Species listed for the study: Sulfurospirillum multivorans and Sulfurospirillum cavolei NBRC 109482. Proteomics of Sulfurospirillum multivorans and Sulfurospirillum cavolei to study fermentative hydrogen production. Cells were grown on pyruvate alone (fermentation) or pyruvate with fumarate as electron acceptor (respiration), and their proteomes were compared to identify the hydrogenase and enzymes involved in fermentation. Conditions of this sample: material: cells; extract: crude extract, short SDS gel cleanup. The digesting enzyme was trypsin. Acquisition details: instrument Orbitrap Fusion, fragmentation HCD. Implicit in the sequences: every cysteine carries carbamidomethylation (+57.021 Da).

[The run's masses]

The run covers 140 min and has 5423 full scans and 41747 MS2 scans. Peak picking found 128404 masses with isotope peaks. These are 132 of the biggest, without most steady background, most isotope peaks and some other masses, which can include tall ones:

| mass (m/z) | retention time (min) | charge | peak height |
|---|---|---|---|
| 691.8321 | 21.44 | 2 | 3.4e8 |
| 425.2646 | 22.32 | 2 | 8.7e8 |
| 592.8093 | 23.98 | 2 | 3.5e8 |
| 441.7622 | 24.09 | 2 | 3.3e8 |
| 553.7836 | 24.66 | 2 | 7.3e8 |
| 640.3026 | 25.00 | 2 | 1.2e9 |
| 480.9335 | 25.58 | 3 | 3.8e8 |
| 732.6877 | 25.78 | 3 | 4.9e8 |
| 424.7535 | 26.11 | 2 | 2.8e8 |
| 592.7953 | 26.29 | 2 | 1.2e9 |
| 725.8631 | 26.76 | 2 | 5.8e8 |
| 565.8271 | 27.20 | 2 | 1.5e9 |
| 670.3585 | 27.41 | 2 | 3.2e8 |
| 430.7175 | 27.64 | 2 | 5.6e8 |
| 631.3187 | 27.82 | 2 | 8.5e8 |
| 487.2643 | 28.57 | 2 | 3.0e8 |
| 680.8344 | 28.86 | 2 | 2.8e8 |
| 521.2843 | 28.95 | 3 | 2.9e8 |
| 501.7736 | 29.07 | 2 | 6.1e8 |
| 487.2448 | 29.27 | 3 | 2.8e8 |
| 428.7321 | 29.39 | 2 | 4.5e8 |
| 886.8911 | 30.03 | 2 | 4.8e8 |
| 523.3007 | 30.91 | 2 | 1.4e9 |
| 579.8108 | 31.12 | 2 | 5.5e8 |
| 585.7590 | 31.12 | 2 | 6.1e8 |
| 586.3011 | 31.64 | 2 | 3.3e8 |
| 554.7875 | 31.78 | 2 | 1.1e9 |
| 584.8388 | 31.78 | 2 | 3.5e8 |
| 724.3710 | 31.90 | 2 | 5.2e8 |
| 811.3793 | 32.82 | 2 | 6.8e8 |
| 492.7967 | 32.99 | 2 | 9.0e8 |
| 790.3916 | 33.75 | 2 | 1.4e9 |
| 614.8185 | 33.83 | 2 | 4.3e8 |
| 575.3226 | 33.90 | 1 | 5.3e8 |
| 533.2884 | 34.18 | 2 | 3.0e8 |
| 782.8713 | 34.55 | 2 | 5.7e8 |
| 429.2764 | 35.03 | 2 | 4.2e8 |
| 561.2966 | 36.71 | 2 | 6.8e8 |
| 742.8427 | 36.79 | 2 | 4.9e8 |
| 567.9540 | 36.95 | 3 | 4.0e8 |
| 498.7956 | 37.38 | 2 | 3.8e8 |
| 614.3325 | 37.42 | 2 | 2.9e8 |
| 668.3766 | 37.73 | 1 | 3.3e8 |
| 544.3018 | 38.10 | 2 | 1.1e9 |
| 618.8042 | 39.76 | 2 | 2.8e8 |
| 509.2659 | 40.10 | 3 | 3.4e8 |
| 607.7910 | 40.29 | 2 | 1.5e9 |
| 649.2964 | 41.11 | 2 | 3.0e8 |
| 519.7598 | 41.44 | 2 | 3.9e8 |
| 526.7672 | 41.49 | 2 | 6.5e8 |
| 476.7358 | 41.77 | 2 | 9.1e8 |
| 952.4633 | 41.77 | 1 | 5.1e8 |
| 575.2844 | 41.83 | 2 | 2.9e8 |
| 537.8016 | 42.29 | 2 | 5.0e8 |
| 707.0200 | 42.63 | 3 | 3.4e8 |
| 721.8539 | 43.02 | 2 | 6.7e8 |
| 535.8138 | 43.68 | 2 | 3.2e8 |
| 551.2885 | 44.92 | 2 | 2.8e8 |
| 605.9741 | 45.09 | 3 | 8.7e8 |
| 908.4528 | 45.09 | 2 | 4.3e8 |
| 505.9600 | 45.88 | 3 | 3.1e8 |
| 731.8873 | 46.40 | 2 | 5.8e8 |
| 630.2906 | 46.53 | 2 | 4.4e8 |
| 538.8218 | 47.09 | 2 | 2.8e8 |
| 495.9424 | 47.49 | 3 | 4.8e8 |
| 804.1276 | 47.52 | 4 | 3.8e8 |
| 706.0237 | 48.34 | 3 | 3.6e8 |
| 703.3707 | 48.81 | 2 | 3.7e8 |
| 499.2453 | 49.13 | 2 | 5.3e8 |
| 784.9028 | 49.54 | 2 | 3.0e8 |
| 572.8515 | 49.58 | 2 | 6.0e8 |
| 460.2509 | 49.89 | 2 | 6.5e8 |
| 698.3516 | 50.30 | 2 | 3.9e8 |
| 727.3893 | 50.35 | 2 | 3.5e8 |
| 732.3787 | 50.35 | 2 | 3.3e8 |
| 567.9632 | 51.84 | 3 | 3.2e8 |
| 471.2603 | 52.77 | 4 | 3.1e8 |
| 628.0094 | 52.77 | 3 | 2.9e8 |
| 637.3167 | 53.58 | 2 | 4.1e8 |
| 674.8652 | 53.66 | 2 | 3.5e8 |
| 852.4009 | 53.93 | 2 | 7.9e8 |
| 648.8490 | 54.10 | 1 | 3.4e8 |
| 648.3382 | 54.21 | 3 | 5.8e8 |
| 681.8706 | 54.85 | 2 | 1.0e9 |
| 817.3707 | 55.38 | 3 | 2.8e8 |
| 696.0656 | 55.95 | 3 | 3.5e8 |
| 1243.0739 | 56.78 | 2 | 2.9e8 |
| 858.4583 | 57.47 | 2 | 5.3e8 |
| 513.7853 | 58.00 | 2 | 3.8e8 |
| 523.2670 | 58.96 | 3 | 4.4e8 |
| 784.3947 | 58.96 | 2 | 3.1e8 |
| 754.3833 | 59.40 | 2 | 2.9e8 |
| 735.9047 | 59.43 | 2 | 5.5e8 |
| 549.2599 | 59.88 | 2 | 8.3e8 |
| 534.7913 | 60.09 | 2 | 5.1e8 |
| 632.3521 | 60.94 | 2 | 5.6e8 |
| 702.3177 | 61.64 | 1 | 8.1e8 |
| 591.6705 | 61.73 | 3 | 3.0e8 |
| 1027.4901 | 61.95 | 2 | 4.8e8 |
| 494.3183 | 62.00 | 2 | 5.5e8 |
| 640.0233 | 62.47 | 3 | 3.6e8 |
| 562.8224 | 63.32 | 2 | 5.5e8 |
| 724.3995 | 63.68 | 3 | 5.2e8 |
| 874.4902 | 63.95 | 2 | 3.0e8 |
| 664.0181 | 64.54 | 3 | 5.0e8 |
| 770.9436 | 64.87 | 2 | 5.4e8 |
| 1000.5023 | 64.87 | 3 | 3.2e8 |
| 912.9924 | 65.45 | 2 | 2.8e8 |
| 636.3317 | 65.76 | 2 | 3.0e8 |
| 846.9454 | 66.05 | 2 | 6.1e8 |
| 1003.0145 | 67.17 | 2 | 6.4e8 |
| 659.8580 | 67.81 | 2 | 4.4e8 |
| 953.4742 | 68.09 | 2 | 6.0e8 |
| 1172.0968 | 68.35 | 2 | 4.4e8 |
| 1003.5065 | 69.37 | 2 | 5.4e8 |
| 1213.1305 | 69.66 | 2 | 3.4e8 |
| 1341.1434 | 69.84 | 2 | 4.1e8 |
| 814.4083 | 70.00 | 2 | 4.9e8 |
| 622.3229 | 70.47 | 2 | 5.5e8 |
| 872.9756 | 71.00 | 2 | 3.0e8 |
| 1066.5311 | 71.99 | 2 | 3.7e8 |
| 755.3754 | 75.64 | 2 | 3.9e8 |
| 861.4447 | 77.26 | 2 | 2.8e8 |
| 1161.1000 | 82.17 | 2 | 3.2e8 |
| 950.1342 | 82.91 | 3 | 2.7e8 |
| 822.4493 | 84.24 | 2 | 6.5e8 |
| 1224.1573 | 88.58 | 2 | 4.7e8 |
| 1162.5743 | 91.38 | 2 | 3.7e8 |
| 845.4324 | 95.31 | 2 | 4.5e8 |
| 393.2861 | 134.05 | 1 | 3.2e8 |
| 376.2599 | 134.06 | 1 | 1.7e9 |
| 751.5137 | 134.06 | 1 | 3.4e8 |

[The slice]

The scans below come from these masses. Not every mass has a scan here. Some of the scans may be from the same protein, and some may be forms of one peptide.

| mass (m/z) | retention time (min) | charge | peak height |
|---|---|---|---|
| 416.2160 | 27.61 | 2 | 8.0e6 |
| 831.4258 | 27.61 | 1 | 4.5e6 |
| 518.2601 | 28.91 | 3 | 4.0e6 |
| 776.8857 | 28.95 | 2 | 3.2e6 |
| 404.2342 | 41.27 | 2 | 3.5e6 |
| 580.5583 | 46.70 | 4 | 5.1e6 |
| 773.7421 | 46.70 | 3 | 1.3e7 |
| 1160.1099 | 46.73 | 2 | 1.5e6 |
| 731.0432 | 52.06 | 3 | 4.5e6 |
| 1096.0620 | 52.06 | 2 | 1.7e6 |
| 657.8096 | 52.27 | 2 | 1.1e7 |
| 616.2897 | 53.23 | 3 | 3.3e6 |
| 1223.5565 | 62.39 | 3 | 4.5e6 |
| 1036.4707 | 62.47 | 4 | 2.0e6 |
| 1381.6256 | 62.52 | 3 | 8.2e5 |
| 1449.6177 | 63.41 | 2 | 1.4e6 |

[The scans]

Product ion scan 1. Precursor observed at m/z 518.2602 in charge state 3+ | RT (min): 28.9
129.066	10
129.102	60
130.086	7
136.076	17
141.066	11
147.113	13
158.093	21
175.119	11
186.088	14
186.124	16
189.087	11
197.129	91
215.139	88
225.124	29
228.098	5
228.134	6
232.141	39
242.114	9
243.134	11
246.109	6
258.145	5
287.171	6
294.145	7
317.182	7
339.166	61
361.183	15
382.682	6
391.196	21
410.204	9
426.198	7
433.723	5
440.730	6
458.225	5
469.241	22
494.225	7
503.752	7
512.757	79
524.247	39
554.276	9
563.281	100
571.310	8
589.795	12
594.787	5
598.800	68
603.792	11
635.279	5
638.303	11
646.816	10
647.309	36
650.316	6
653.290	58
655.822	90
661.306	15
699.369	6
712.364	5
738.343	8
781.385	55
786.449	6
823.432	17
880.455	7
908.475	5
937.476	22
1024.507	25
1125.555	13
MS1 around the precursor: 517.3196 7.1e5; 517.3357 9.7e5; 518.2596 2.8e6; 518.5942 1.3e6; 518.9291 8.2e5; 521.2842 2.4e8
Annotation: 175.119 [y1 +R], 232.141 [y2 +G], 361.183 [y3 +E], 524.247 [y4 +Y], 653.290 [y5 +E], 781.385 [y6 +K], 391.196 [y6^2], 880.455 [y7 +V], 440.730 [y7^2], 937.476 [y8 +G], 469.241 [y8^2], 1024.507 [y9 +S], 512.757 [y9^2], 1125.555 [y10 +T], 563.281 [y10^2], 598.800 [y11^2 +A], 655.822 [y12^2 +N], 712.364 [y13^2 +L], 243.134 [b2 +EL], 158.093 [y1-17], 635.279 [y5-18], 382.682 [y6-17^2], 503.752 [y9-18^2], 554.276 [y10-18^2], 589.795 [y11-18^2], 646.816 [y12-18^2], 647.309 [y12-17^2], 225.124 [b2-18], 339.166 [b3-18], 410.204 [b4-18], 215.139 [a2], 186.088 [NA internal], 189.087 [TS internal], 228.098 [TSG-18 internal], 228.134 [LN internal], 246.109 [TSG internal], 258.145 [KE internal], 136.076 [imm(Y)]
Best hit: ELNATSGVKEYEGR (confident)

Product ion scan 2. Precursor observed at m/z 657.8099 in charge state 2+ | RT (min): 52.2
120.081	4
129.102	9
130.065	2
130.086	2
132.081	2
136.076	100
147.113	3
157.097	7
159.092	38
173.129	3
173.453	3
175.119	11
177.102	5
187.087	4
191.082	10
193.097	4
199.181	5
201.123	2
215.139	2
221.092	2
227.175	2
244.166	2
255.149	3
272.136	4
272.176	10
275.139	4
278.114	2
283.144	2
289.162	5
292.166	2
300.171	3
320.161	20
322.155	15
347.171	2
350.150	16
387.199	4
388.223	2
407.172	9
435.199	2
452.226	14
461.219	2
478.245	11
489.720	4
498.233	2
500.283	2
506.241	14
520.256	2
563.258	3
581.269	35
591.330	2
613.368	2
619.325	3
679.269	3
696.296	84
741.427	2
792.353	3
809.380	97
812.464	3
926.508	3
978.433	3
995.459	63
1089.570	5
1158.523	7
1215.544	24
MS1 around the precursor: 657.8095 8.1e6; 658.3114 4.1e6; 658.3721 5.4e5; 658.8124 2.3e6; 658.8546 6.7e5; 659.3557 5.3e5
Annotation: 175.119 [y1 +R], 289.162 [y2 +N], 452.226 [y3 +Y], 581.269 [y4 +E], 696.296 [y5 +D], 809.380 [y6 +I], 995.459 [y7 +W], 498.233 [y7^2], 1158.523 [y8 +Y], 1215.544 [y9 +G], 157.097 [b2 +VG], 320.161 [b3 +Y], 506.241 [b4 +W], 619.325 [b5 +I], 272.136 [y2-17], 435.199 [y3-17], 563.258 [y4-18], 679.269 [y5-17], 792.353 [y6-17], 978.433 [y7-17], 489.720 [y7-17^2], 129.102 [a2], 292.166 [a3], 478.245 [a4], 591.330 [a5], 193.097 [GY-28 internal], 221.092 [GY internal], 272.176 [WI-28 internal], 278.114 [YN internal], 300.171 [WI internal], 322.155 [YW-28 internal], 350.150 [YW internal], 407.172 [GYW internal], 520.256 [GYWI internal], 136.076 [imm(Y)], 159.092 [imm(W)]
Best hit: VGYWIDEYNR (confident)
Probable second peptide in the scan: LIYNAQIIPDR (2+), giving 227.175 [b2], 387.199 [y3], 500.283 [y4], 613.368 [y5], 741.427 [y6], 812.464 [y7], 926.508 [y8], 1089.570 [y9]

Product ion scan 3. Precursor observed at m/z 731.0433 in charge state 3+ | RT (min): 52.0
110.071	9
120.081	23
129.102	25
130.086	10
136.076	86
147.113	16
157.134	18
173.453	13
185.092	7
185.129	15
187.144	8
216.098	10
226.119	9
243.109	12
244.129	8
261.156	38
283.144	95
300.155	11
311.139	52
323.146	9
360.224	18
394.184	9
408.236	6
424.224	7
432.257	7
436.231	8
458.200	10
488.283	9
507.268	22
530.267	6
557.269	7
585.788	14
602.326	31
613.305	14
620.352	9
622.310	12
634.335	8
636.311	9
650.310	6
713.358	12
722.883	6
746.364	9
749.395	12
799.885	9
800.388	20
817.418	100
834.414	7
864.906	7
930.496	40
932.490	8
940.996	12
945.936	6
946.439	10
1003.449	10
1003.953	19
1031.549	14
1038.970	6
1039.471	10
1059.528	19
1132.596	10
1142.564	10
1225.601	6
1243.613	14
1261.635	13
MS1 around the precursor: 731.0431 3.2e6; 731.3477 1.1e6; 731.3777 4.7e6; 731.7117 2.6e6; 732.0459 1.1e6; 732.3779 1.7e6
Annotation: 147.113 [y1 +K], 261.156 [y2 +N], 360.224 [y3 +V], 488.283 [y4 +Q], 602.326 [y5 +N], 817.418 [y7 +SQ], 1031.549 [y9 +TL], 1132.596 [y10 +T], 940.996 [y17^2], 311.139 [b2 +YF], 424.224 [b3 +I], 746.364 [b6 +ANH], 1059.528 [b9 +AIE], 530.267 [b9^2], 129.102 [y1-18], 130.086 [y1-17], 244.129 [y2-17], 713.358 [y6-17], 507.268 [y9-18^2], 932.490 [y17-17^2], 1142.564 [b10-18], 1243.613 [b11-18], 622.310 [b11-18^2], 283.144 [a2], 157.134 [IA-28 internal], 185.129 [IA internal], 216.098 [SQ internal], 243.109 [QN internal], 323.146 [ANH internal], 394.184 [ANHA internal], 436.231 [IANH internal], 458.200 [SQNQ internal], 110.071 [imm(H)], 120.081 [imm(F)], 136.076 [imm(Y)]
Best hit: YFIANHAIETTLSQNQVNK (confident)

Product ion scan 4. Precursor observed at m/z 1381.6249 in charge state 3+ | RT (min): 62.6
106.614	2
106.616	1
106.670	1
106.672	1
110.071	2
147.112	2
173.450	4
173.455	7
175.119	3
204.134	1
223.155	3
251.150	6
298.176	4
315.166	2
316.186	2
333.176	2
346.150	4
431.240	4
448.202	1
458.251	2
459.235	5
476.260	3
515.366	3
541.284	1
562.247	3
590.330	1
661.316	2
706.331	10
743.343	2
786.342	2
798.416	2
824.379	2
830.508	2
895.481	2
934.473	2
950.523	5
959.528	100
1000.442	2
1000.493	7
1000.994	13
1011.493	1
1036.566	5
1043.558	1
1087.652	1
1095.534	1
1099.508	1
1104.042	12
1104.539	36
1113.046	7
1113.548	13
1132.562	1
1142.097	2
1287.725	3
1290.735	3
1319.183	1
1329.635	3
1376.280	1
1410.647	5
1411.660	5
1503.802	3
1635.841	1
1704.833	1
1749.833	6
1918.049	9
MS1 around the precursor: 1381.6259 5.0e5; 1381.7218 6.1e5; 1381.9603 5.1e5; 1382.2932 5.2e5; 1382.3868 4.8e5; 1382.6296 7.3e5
Annotation: 175.119 [y1 +R], 541.284 [y4 +THQ], 743.343 [y6 +SD], 1000.442 [y8 +EQ], 1411.660 [y12], 706.331 [y12^2], 786.342 [b7], 110.071 [imm(H)]
Best hit: IEAGYHDINALNNYDGYSYALSATDPNSIEQSDTHQR (possible)

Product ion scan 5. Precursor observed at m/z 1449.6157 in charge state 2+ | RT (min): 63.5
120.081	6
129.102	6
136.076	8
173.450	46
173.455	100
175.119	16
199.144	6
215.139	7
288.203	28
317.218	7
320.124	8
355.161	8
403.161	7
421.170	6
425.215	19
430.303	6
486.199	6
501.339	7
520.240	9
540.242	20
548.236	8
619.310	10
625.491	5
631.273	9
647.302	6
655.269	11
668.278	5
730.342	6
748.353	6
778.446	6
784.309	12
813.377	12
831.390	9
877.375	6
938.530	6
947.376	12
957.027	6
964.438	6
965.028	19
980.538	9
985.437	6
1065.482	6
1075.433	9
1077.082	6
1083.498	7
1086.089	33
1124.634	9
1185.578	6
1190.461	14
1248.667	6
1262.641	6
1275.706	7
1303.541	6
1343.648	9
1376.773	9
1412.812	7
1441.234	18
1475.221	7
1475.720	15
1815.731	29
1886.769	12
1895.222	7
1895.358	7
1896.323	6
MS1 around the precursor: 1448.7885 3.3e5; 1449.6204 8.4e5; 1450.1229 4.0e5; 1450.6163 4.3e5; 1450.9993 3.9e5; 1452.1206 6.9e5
Annotation: 175.119 [y1 +R], 425.215 [y3 +SY], 540.242 [y4 +D], 655.269 [y5 +D], 784.309 [y6 +E], 947.376 [y7 +Y], 1075.433 [y8 +Q], 1190.461 [y9 +D], 1303.541 [y10 +I], 1815.731 [y15], 1886.769 [y16 +A], 199.144 [b2 +VV], 647.302 [b6], 748.353 [b7 +T], 1083.498 [b10 +TYA], 730.342 [b7-18], 831.390 [b8-18], 1065.482 [b10-18], 619.310 [a6], 320.124 [DGF internal], 403.161 [QYE-18 internal], 421.170 [QYE internal], 520.240 [IDQY internal], 120.081 [imm(F)], 136.076 [imm(Y)]
Best hit: VVEDGFTTYAPNGEDIDQYEDDSYR (confident)

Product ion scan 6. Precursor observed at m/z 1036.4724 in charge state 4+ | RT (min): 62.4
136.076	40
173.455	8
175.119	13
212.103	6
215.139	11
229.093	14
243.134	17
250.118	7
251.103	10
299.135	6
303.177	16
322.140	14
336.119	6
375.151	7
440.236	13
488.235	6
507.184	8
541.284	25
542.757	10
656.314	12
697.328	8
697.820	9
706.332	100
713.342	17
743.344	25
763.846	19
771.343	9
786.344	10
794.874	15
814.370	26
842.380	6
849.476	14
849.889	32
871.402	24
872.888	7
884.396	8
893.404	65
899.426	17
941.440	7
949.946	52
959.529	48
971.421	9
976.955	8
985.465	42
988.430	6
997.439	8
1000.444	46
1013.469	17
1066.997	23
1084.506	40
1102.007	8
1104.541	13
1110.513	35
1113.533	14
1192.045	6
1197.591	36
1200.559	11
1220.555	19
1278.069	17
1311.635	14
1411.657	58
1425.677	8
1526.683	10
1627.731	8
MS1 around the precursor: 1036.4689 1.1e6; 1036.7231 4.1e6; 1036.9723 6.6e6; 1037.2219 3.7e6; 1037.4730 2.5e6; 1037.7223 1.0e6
Annotation: 175.119 [y1 +R], 303.177 [y2 +Q], 440.236 [y3 +H], 541.284 [y4 +T], 656.314 [y5 +D], 743.344 [y6 +S], 871.402 [y7 +Q], 1000.444 [y8 +E], 1113.533 [y9 +I], 1200.559 [y10 +S], 1411.657 [y12 +PN], 706.332 [y12^2], 1526.683 [y13 +D], 763.846 [y13^2], 1627.731 [y14 +T], 814.370 [y14^2], 849.889 [y15^2 +A], 893.404 [y16^2 +S], 949.946 [y17^2 +L], 985.465 [y18^2 +A], 1066.997 [y19^2 +Y], 1110.513 [y20^2 +S], 1192.045 [y21^2 +Y], 1220.555 [y22^2 +G], 1278.069 [y23^2 +D], 243.134 [b2 +IE], 786.344 [b7], 899.426 [b8 +I], 1013.469 [b9 +N], 1084.506 [b10 +A], 542.757 [b10^2], 1197.591 [b11 +L], 1311.635 [b12 +N], 1425.677 [b13 +N], 713.342 [b13^2], 794.874 [b14^2 +Y], 697.328 [y12-18^2], 697.820 [y12-17^2], 884.396 [y16-18^2], 941.440 [y17-17^2], 976.955 [y18-17^2], 1102.007 [y20-17^2], 997.439 [b18-17^2], 215.139 [a2], 212.103 [PN internal], 229.093 [NN internal], 251.103 [YS internal], 299.135 [PNS internal], 322.140 [SYA internal], 336.119 [YDG internal], 375.151 [SATD internal], 507.184 [NNYD internal], 136.076 [imm(Y)]
Best hit: IEAGYHDINALNNYDGYSYALSATDPNSIEQSDTHQR (confident)

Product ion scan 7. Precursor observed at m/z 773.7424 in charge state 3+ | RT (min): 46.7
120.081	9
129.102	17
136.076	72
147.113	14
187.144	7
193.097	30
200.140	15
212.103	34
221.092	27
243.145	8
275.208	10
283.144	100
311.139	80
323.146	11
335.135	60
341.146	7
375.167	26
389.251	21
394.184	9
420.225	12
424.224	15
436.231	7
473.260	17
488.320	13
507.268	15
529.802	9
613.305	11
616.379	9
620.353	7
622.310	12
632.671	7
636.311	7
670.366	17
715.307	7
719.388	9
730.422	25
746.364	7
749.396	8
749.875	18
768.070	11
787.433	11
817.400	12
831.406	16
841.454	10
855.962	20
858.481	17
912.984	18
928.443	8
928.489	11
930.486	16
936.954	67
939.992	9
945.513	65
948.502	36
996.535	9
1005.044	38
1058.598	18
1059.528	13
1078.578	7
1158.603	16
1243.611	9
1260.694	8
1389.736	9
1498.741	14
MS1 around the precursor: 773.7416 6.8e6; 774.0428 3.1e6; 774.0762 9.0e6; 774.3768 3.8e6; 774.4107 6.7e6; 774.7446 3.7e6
Against scan 3, this peptide measures about 128.10 Da heavier. The peaks in common include scan 3's b2, b3, b6, b9 and y1. Moved by the same mass: that scan's y2 to 389.251 (y3 here), y3 to 488.320 (y4 here), y4 to 616.379 (y5 here), y5 to 730.422 (y6 here), y7 to 945.513 (y8 here).
Annotation: 147.113 [y1 +K], 275.208 [y2 +K], 389.251 [y3 +N], 488.320 [y4 +V], 616.379 [y5 +Q], 730.422 [y6 +N], 858.481 [y7 +Q], 945.513 [y8 +S], 473.260 [y8^2], 1058.598 [y9 +L], 529.802 [y9^2], 1260.694 [y11 +TT], 1389.736 [y12 +E], 787.433 [y14^2 +AI], 855.962 [y15^2 +H], 912.984 [y16^2 +N], 948.502 [y17^2 +A], 632.671 [y17^3], 1005.044 [y18^2 +I], 670.366 [y18^3], 1078.578 [y19^2 +F], 719.388 [y19^3], 311.139 [b2 +YF], 424.224 [b3 +I], 746.364 [b6 +ANH], 817.400 [b7 +A], 930.486 [b8 +I], 1059.528 [b9 +E], 129.102 [y1-18], 841.454 [y7-17], 928.489 [y8-17], 939.992 [y17-17^2], 996.535 [y18-17^2], 1243.611 [b11-18], 622.310 [b11-18^2], 283.144 [a2], 768.070 [parent-17^3], 243.145 [NK internal], 323.146 [ANH internal], 394.184 [ANHA internal], 436.231 [IANH internal], 120.081 [imm(F)], 136.076 [imm(Y)]
Best hit: YFIANHAIETTLSQNQVNKK (confident)

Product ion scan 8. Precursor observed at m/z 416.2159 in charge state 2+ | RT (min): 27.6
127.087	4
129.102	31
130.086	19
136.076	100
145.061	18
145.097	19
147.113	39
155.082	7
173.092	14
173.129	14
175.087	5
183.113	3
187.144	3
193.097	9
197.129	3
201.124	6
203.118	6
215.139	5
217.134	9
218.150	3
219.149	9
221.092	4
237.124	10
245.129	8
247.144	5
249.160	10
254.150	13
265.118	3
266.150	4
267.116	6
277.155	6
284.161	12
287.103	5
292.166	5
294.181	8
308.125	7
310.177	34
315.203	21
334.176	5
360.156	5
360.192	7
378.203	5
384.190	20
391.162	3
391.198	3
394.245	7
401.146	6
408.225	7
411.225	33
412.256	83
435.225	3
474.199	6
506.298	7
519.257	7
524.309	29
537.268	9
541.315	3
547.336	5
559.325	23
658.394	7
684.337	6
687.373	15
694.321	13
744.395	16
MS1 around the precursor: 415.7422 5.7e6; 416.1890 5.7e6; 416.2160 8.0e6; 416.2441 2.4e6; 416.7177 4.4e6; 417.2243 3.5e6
Annotation: 147.113 [y1 +K], 310.177 [y2 +Y], 411.225 [y3 +T], 524.309 [y4 +L], 687.373 [y5 +Y], 744.395 [y6 +G], 145.061 [b2 +SG], 308.125 [b3 +Y], 129.102 [y1-18], 130.086 [y1-17], 292.166 [y2-18], 506.298 [y4-18], 334.176 [GYL internal], 360.192 [YLT-18 internal], 378.203 [YLT internal], 435.225 [GYLT internal], 136.076 [imm(Y)]
Best hit: SGYLTYK (confident)
Probable second peptide in the scan: ATVFPPAK (2+), giving 173.092 [b2], 218.150 [y2], 315.203 [y3], 412.256 [y4], 559.325 [y5], 658.394 [y6]

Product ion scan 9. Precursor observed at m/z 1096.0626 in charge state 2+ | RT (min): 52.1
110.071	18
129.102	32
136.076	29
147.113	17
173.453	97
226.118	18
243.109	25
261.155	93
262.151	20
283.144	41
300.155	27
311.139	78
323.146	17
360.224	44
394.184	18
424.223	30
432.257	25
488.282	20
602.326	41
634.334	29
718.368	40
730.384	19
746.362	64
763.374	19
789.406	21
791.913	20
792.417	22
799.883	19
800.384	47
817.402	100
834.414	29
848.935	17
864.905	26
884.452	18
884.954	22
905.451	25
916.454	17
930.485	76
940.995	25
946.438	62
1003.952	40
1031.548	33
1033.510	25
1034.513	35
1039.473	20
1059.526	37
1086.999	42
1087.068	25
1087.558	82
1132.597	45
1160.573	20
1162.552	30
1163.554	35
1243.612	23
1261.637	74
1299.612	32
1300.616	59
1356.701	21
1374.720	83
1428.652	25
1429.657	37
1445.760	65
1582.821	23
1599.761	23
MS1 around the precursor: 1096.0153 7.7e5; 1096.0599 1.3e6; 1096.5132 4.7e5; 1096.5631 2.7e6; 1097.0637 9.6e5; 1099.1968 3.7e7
The same neutral mass as scan 3, in a different charge state and at about the same time. Recurring here: scan 3's y1, y2, y3, y4, y5, y9, y10 and y17^2.
Annotation: 147.113 [y1 +K], 261.155 [y2 +N], 360.224 [y3 +V], 488.282 [y4 +Q], 602.326 [y5 +N], 730.384 [y6 +Q], 1031.548 [y9 +TLS], 1132.597 [y10 +T], 1445.760 [y13 +AIE], 1582.821 [y14 +H], 791.913 [y14^2], 848.935 [y15^2 +N], 884.452 [y16^2 +A], 940.995 [y17^2 +I], 311.139 [b2 +YF], 424.223 [b3 +I], 746.362 [b6 +ANH], 817.402 [b7 +A], 930.485 [b8 +I], 1059.526 [b9 +E], 1160.573 [b10 +T], 916.454 [b16^2], 129.102 [y1-18], 1243.612 [b11-18], 1356.701 [b12-18], 283.144 [a2], 718.368 [a6], 789.406 [a7], 243.109 [QN internal], 323.146 [ANH internal], 394.184 [ANHA internal], 110.071 [imm(H)], 136.076 [imm(Y)], 792.417 [y14^2 M+1], 884.954 [y16^2 M+1]
Best hit: YFIANHAIETTLSQNQVNK (confident)
Probable second peptide in the scan: LADYEGLEHEQAAEAMGISR (2+), giving 262.151 [y2], 300.155 [b3], 432.257 [y4], 634.334 [y6], 763.374 [y7], 834.414 [y8], 905.451 [y9], 1033.510 [y10], 1162.552 [y11], 1299.612 [y12], 1428.652 [y13]

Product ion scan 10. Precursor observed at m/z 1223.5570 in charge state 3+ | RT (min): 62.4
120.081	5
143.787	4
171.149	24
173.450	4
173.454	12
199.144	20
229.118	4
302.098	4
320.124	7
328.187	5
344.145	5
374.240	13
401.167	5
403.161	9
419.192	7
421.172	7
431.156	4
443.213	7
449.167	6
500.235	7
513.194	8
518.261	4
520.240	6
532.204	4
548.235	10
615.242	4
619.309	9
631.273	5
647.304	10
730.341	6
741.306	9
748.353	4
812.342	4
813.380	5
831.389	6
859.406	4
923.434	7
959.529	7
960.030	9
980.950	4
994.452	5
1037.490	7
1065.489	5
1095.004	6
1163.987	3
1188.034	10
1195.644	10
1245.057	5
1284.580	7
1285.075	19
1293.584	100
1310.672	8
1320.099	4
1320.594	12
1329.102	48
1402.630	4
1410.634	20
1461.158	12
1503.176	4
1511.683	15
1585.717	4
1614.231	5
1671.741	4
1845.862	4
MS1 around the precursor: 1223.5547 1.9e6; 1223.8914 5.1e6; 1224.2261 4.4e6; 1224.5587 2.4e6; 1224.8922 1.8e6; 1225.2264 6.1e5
Compared with scan 5, the neutral mass is about 770.43 Da heavier. Shared peaks include scan 5's b2, b6 and b7. Shifted by that mass: scan 5's y3 to 1195.644 (y10 here), y4 to 1310.672 (y11 here), y8 to 1845.862 (y15 here).
Annotation: 374.240 [y3 +NLK], 1195.644 [y10], 1310.672 [y11 +D], 859.406 [y14^2 +YED], 1845.862 [y15 +Q], 923.434 [y15^2], 980.950 [y16^2 +D], 1037.490 [y17^2 +I], 1095.004 [y18^2 +D], 1188.034 [y20^2 +GE], 1245.057 [y21^2 +N], 1293.584 [y22^2 +P], 1329.102 [y23^2 +A], 1410.634 [y24^2 +Y], 1461.158 [y25^2 +T], 1511.683 [y26^2 +T], 199.144 [b2 +VV], 328.187 [b3 +E], 443.213 [b4 +D], 500.235 [b5 +G], 647.304 [b6 +F], 748.353 [b7 +T], 1284.580 [y22-18^2], 1285.075 [y22-17^2], 1320.099 [y23-18^2], 1320.594 [y23-17^2], 1503.176 [y26-17^2], 730.341 [b7-18], 831.389 [b8-18], 994.452 [b9-18], 1065.489 [b10-18], 171.149 [a2], 619.309 [a6], 229.118 [VE internal], 302.098 [EDG internal], 320.124 [DGF internal], 344.145 [VED internal], 401.167 [VEDG internal], 403.161 [QYE-18 internal], 421.172 [QYE internal], 449.167 [EDGF internal], 513.194 [PNGED internal], 520.240 [IDQY internal], 120.081 [imm(F)]
Best hit: VVEDGFTTYAPNGEDIDQYEDDSYRNTTVNLK (confident)

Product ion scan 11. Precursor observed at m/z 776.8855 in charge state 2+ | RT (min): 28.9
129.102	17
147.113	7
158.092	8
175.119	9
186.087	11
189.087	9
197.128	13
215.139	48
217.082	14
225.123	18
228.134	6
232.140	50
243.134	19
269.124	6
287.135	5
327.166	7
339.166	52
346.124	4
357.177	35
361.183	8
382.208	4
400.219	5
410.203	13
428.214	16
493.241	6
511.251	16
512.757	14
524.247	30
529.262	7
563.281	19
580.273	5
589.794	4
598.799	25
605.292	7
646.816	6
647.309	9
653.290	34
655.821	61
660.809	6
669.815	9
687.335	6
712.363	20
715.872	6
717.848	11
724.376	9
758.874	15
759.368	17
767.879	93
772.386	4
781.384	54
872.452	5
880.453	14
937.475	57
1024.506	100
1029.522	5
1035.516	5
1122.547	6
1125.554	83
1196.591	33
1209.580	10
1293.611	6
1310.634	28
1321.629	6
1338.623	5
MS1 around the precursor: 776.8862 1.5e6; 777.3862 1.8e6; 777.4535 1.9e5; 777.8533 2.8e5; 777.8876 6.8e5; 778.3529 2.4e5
Same neutral mass as scan 1, in a different charge state and at about the same time. Shared peaks include that scan's y8, y9, y9^2, y10, y10^2, y11^2, y12^2 and y13^2.
Annotation: 175.119 [y1 +R], 232.140 [y2 +G], 361.183 [y3 +E], 524.247 [y4 +Y], 653.290 [y5 +E], 781.384 [y6 +K], 880.453 [y7 +V], 937.475 [y8 +G], 1024.506 [y9 +S], 512.757 [y9^2], 1125.554 [y10 +T], 563.281 [y10^2], 1196.591 [y11 +A], 598.799 [y11^2], 1310.634 [y12 +N], 655.821 [y12^2], 712.363 [y13^2 +L], 243.134 [b2 +EL], 357.177 [b3 +N], 428.214 [b4 +A], 529.262 [b5 +T], 772.386 [b8 +SGV], 1029.522 [b10 +KE], 1321.629 [b12 +YE], 158.092 [y1-17], 589.794 [y11-18^2], 1293.611 [y12-17], 646.816 [y12-18^2], 647.309 [y12-17^2], 225.123 [b2-18], 339.166 [b3-18], 410.203 [b4-18], 511.251 [b5-18], 215.139 [a2], 400.219 [a4], 767.879 [parent-18^2], 186.087 [NA internal], 189.087 [TS internal], 228.134 [LN internal], 269.124 [NAT-18 internal], 287.135 [NAT internal]
Best hit: ELNATSGVKEYEGR (confident)

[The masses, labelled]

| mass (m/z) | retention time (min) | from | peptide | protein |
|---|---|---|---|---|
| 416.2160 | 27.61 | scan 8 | SGYLTYK | Outer membrane receptor (A0AA86AM44) |
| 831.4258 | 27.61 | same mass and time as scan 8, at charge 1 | SGYLTYK | Outer membrane receptor (A0AA86AM44) |
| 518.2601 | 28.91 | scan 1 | ELNATSGVKEYEGR | Outer membrane receptor (A0AA86AM44) |
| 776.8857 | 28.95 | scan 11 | ELNATSGVKEYEGR | Outer membrane receptor (A0AA86AM44) |
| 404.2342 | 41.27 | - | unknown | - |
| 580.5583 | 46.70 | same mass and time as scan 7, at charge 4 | YFIANHAIETTLSQNQVNKK | Outer membrane receptor (A0AA86AM44) |
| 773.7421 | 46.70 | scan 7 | YFIANHAIETTLSQNQVNKK | Outer membrane receptor (A0AA86AM44) |
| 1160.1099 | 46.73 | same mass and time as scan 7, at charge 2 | YFIANHAIETTLSQNQVNKK | Outer membrane receptor (A0AA86AM44) |
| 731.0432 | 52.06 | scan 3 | YFIANHAIETTLSQNQVNK | Outer membrane receptor (A0AA86AM44) |
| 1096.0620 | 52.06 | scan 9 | YFIANHAIETTLSQNQVNK | Outer membrane receptor (A0AA86AM44) |
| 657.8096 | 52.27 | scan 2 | VGYWIDEYNR | Outer membrane receptor (A0AA86AM44) |
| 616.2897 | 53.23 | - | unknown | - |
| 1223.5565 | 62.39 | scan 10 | VVEDGFTTYAPNGEDIDQYEDDSYRNTTVNLK | Outer membrane receptor (A0AA86AM44) |
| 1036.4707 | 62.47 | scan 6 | IEAGYHDINALNNYDGYSYALSATDPNSIEQSDTHQR | Outer membrane receptor (A0AA86AM44) |
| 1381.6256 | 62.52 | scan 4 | IEAGYHDINALNNYDGYSYALSATDPNSIEQSDTHQR (uncertain) | Outer membrane receptor (A0AA86AM44), if the peptide is right |
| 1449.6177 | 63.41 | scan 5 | VVEDGFTTYAPNGEDIDQYEDDSYR | Outer membrane receptor (A0AA86AM44) |

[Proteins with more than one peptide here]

- Scans 1, 2, 3, 5, 6, 7, 8, 9, 10 and 11: 8 peptides of Outer membrane receptor (SMUL_2085, A0AA86AM44). These scans cover residues 241-360 of its 655 residues. Scan 4 may belong here too.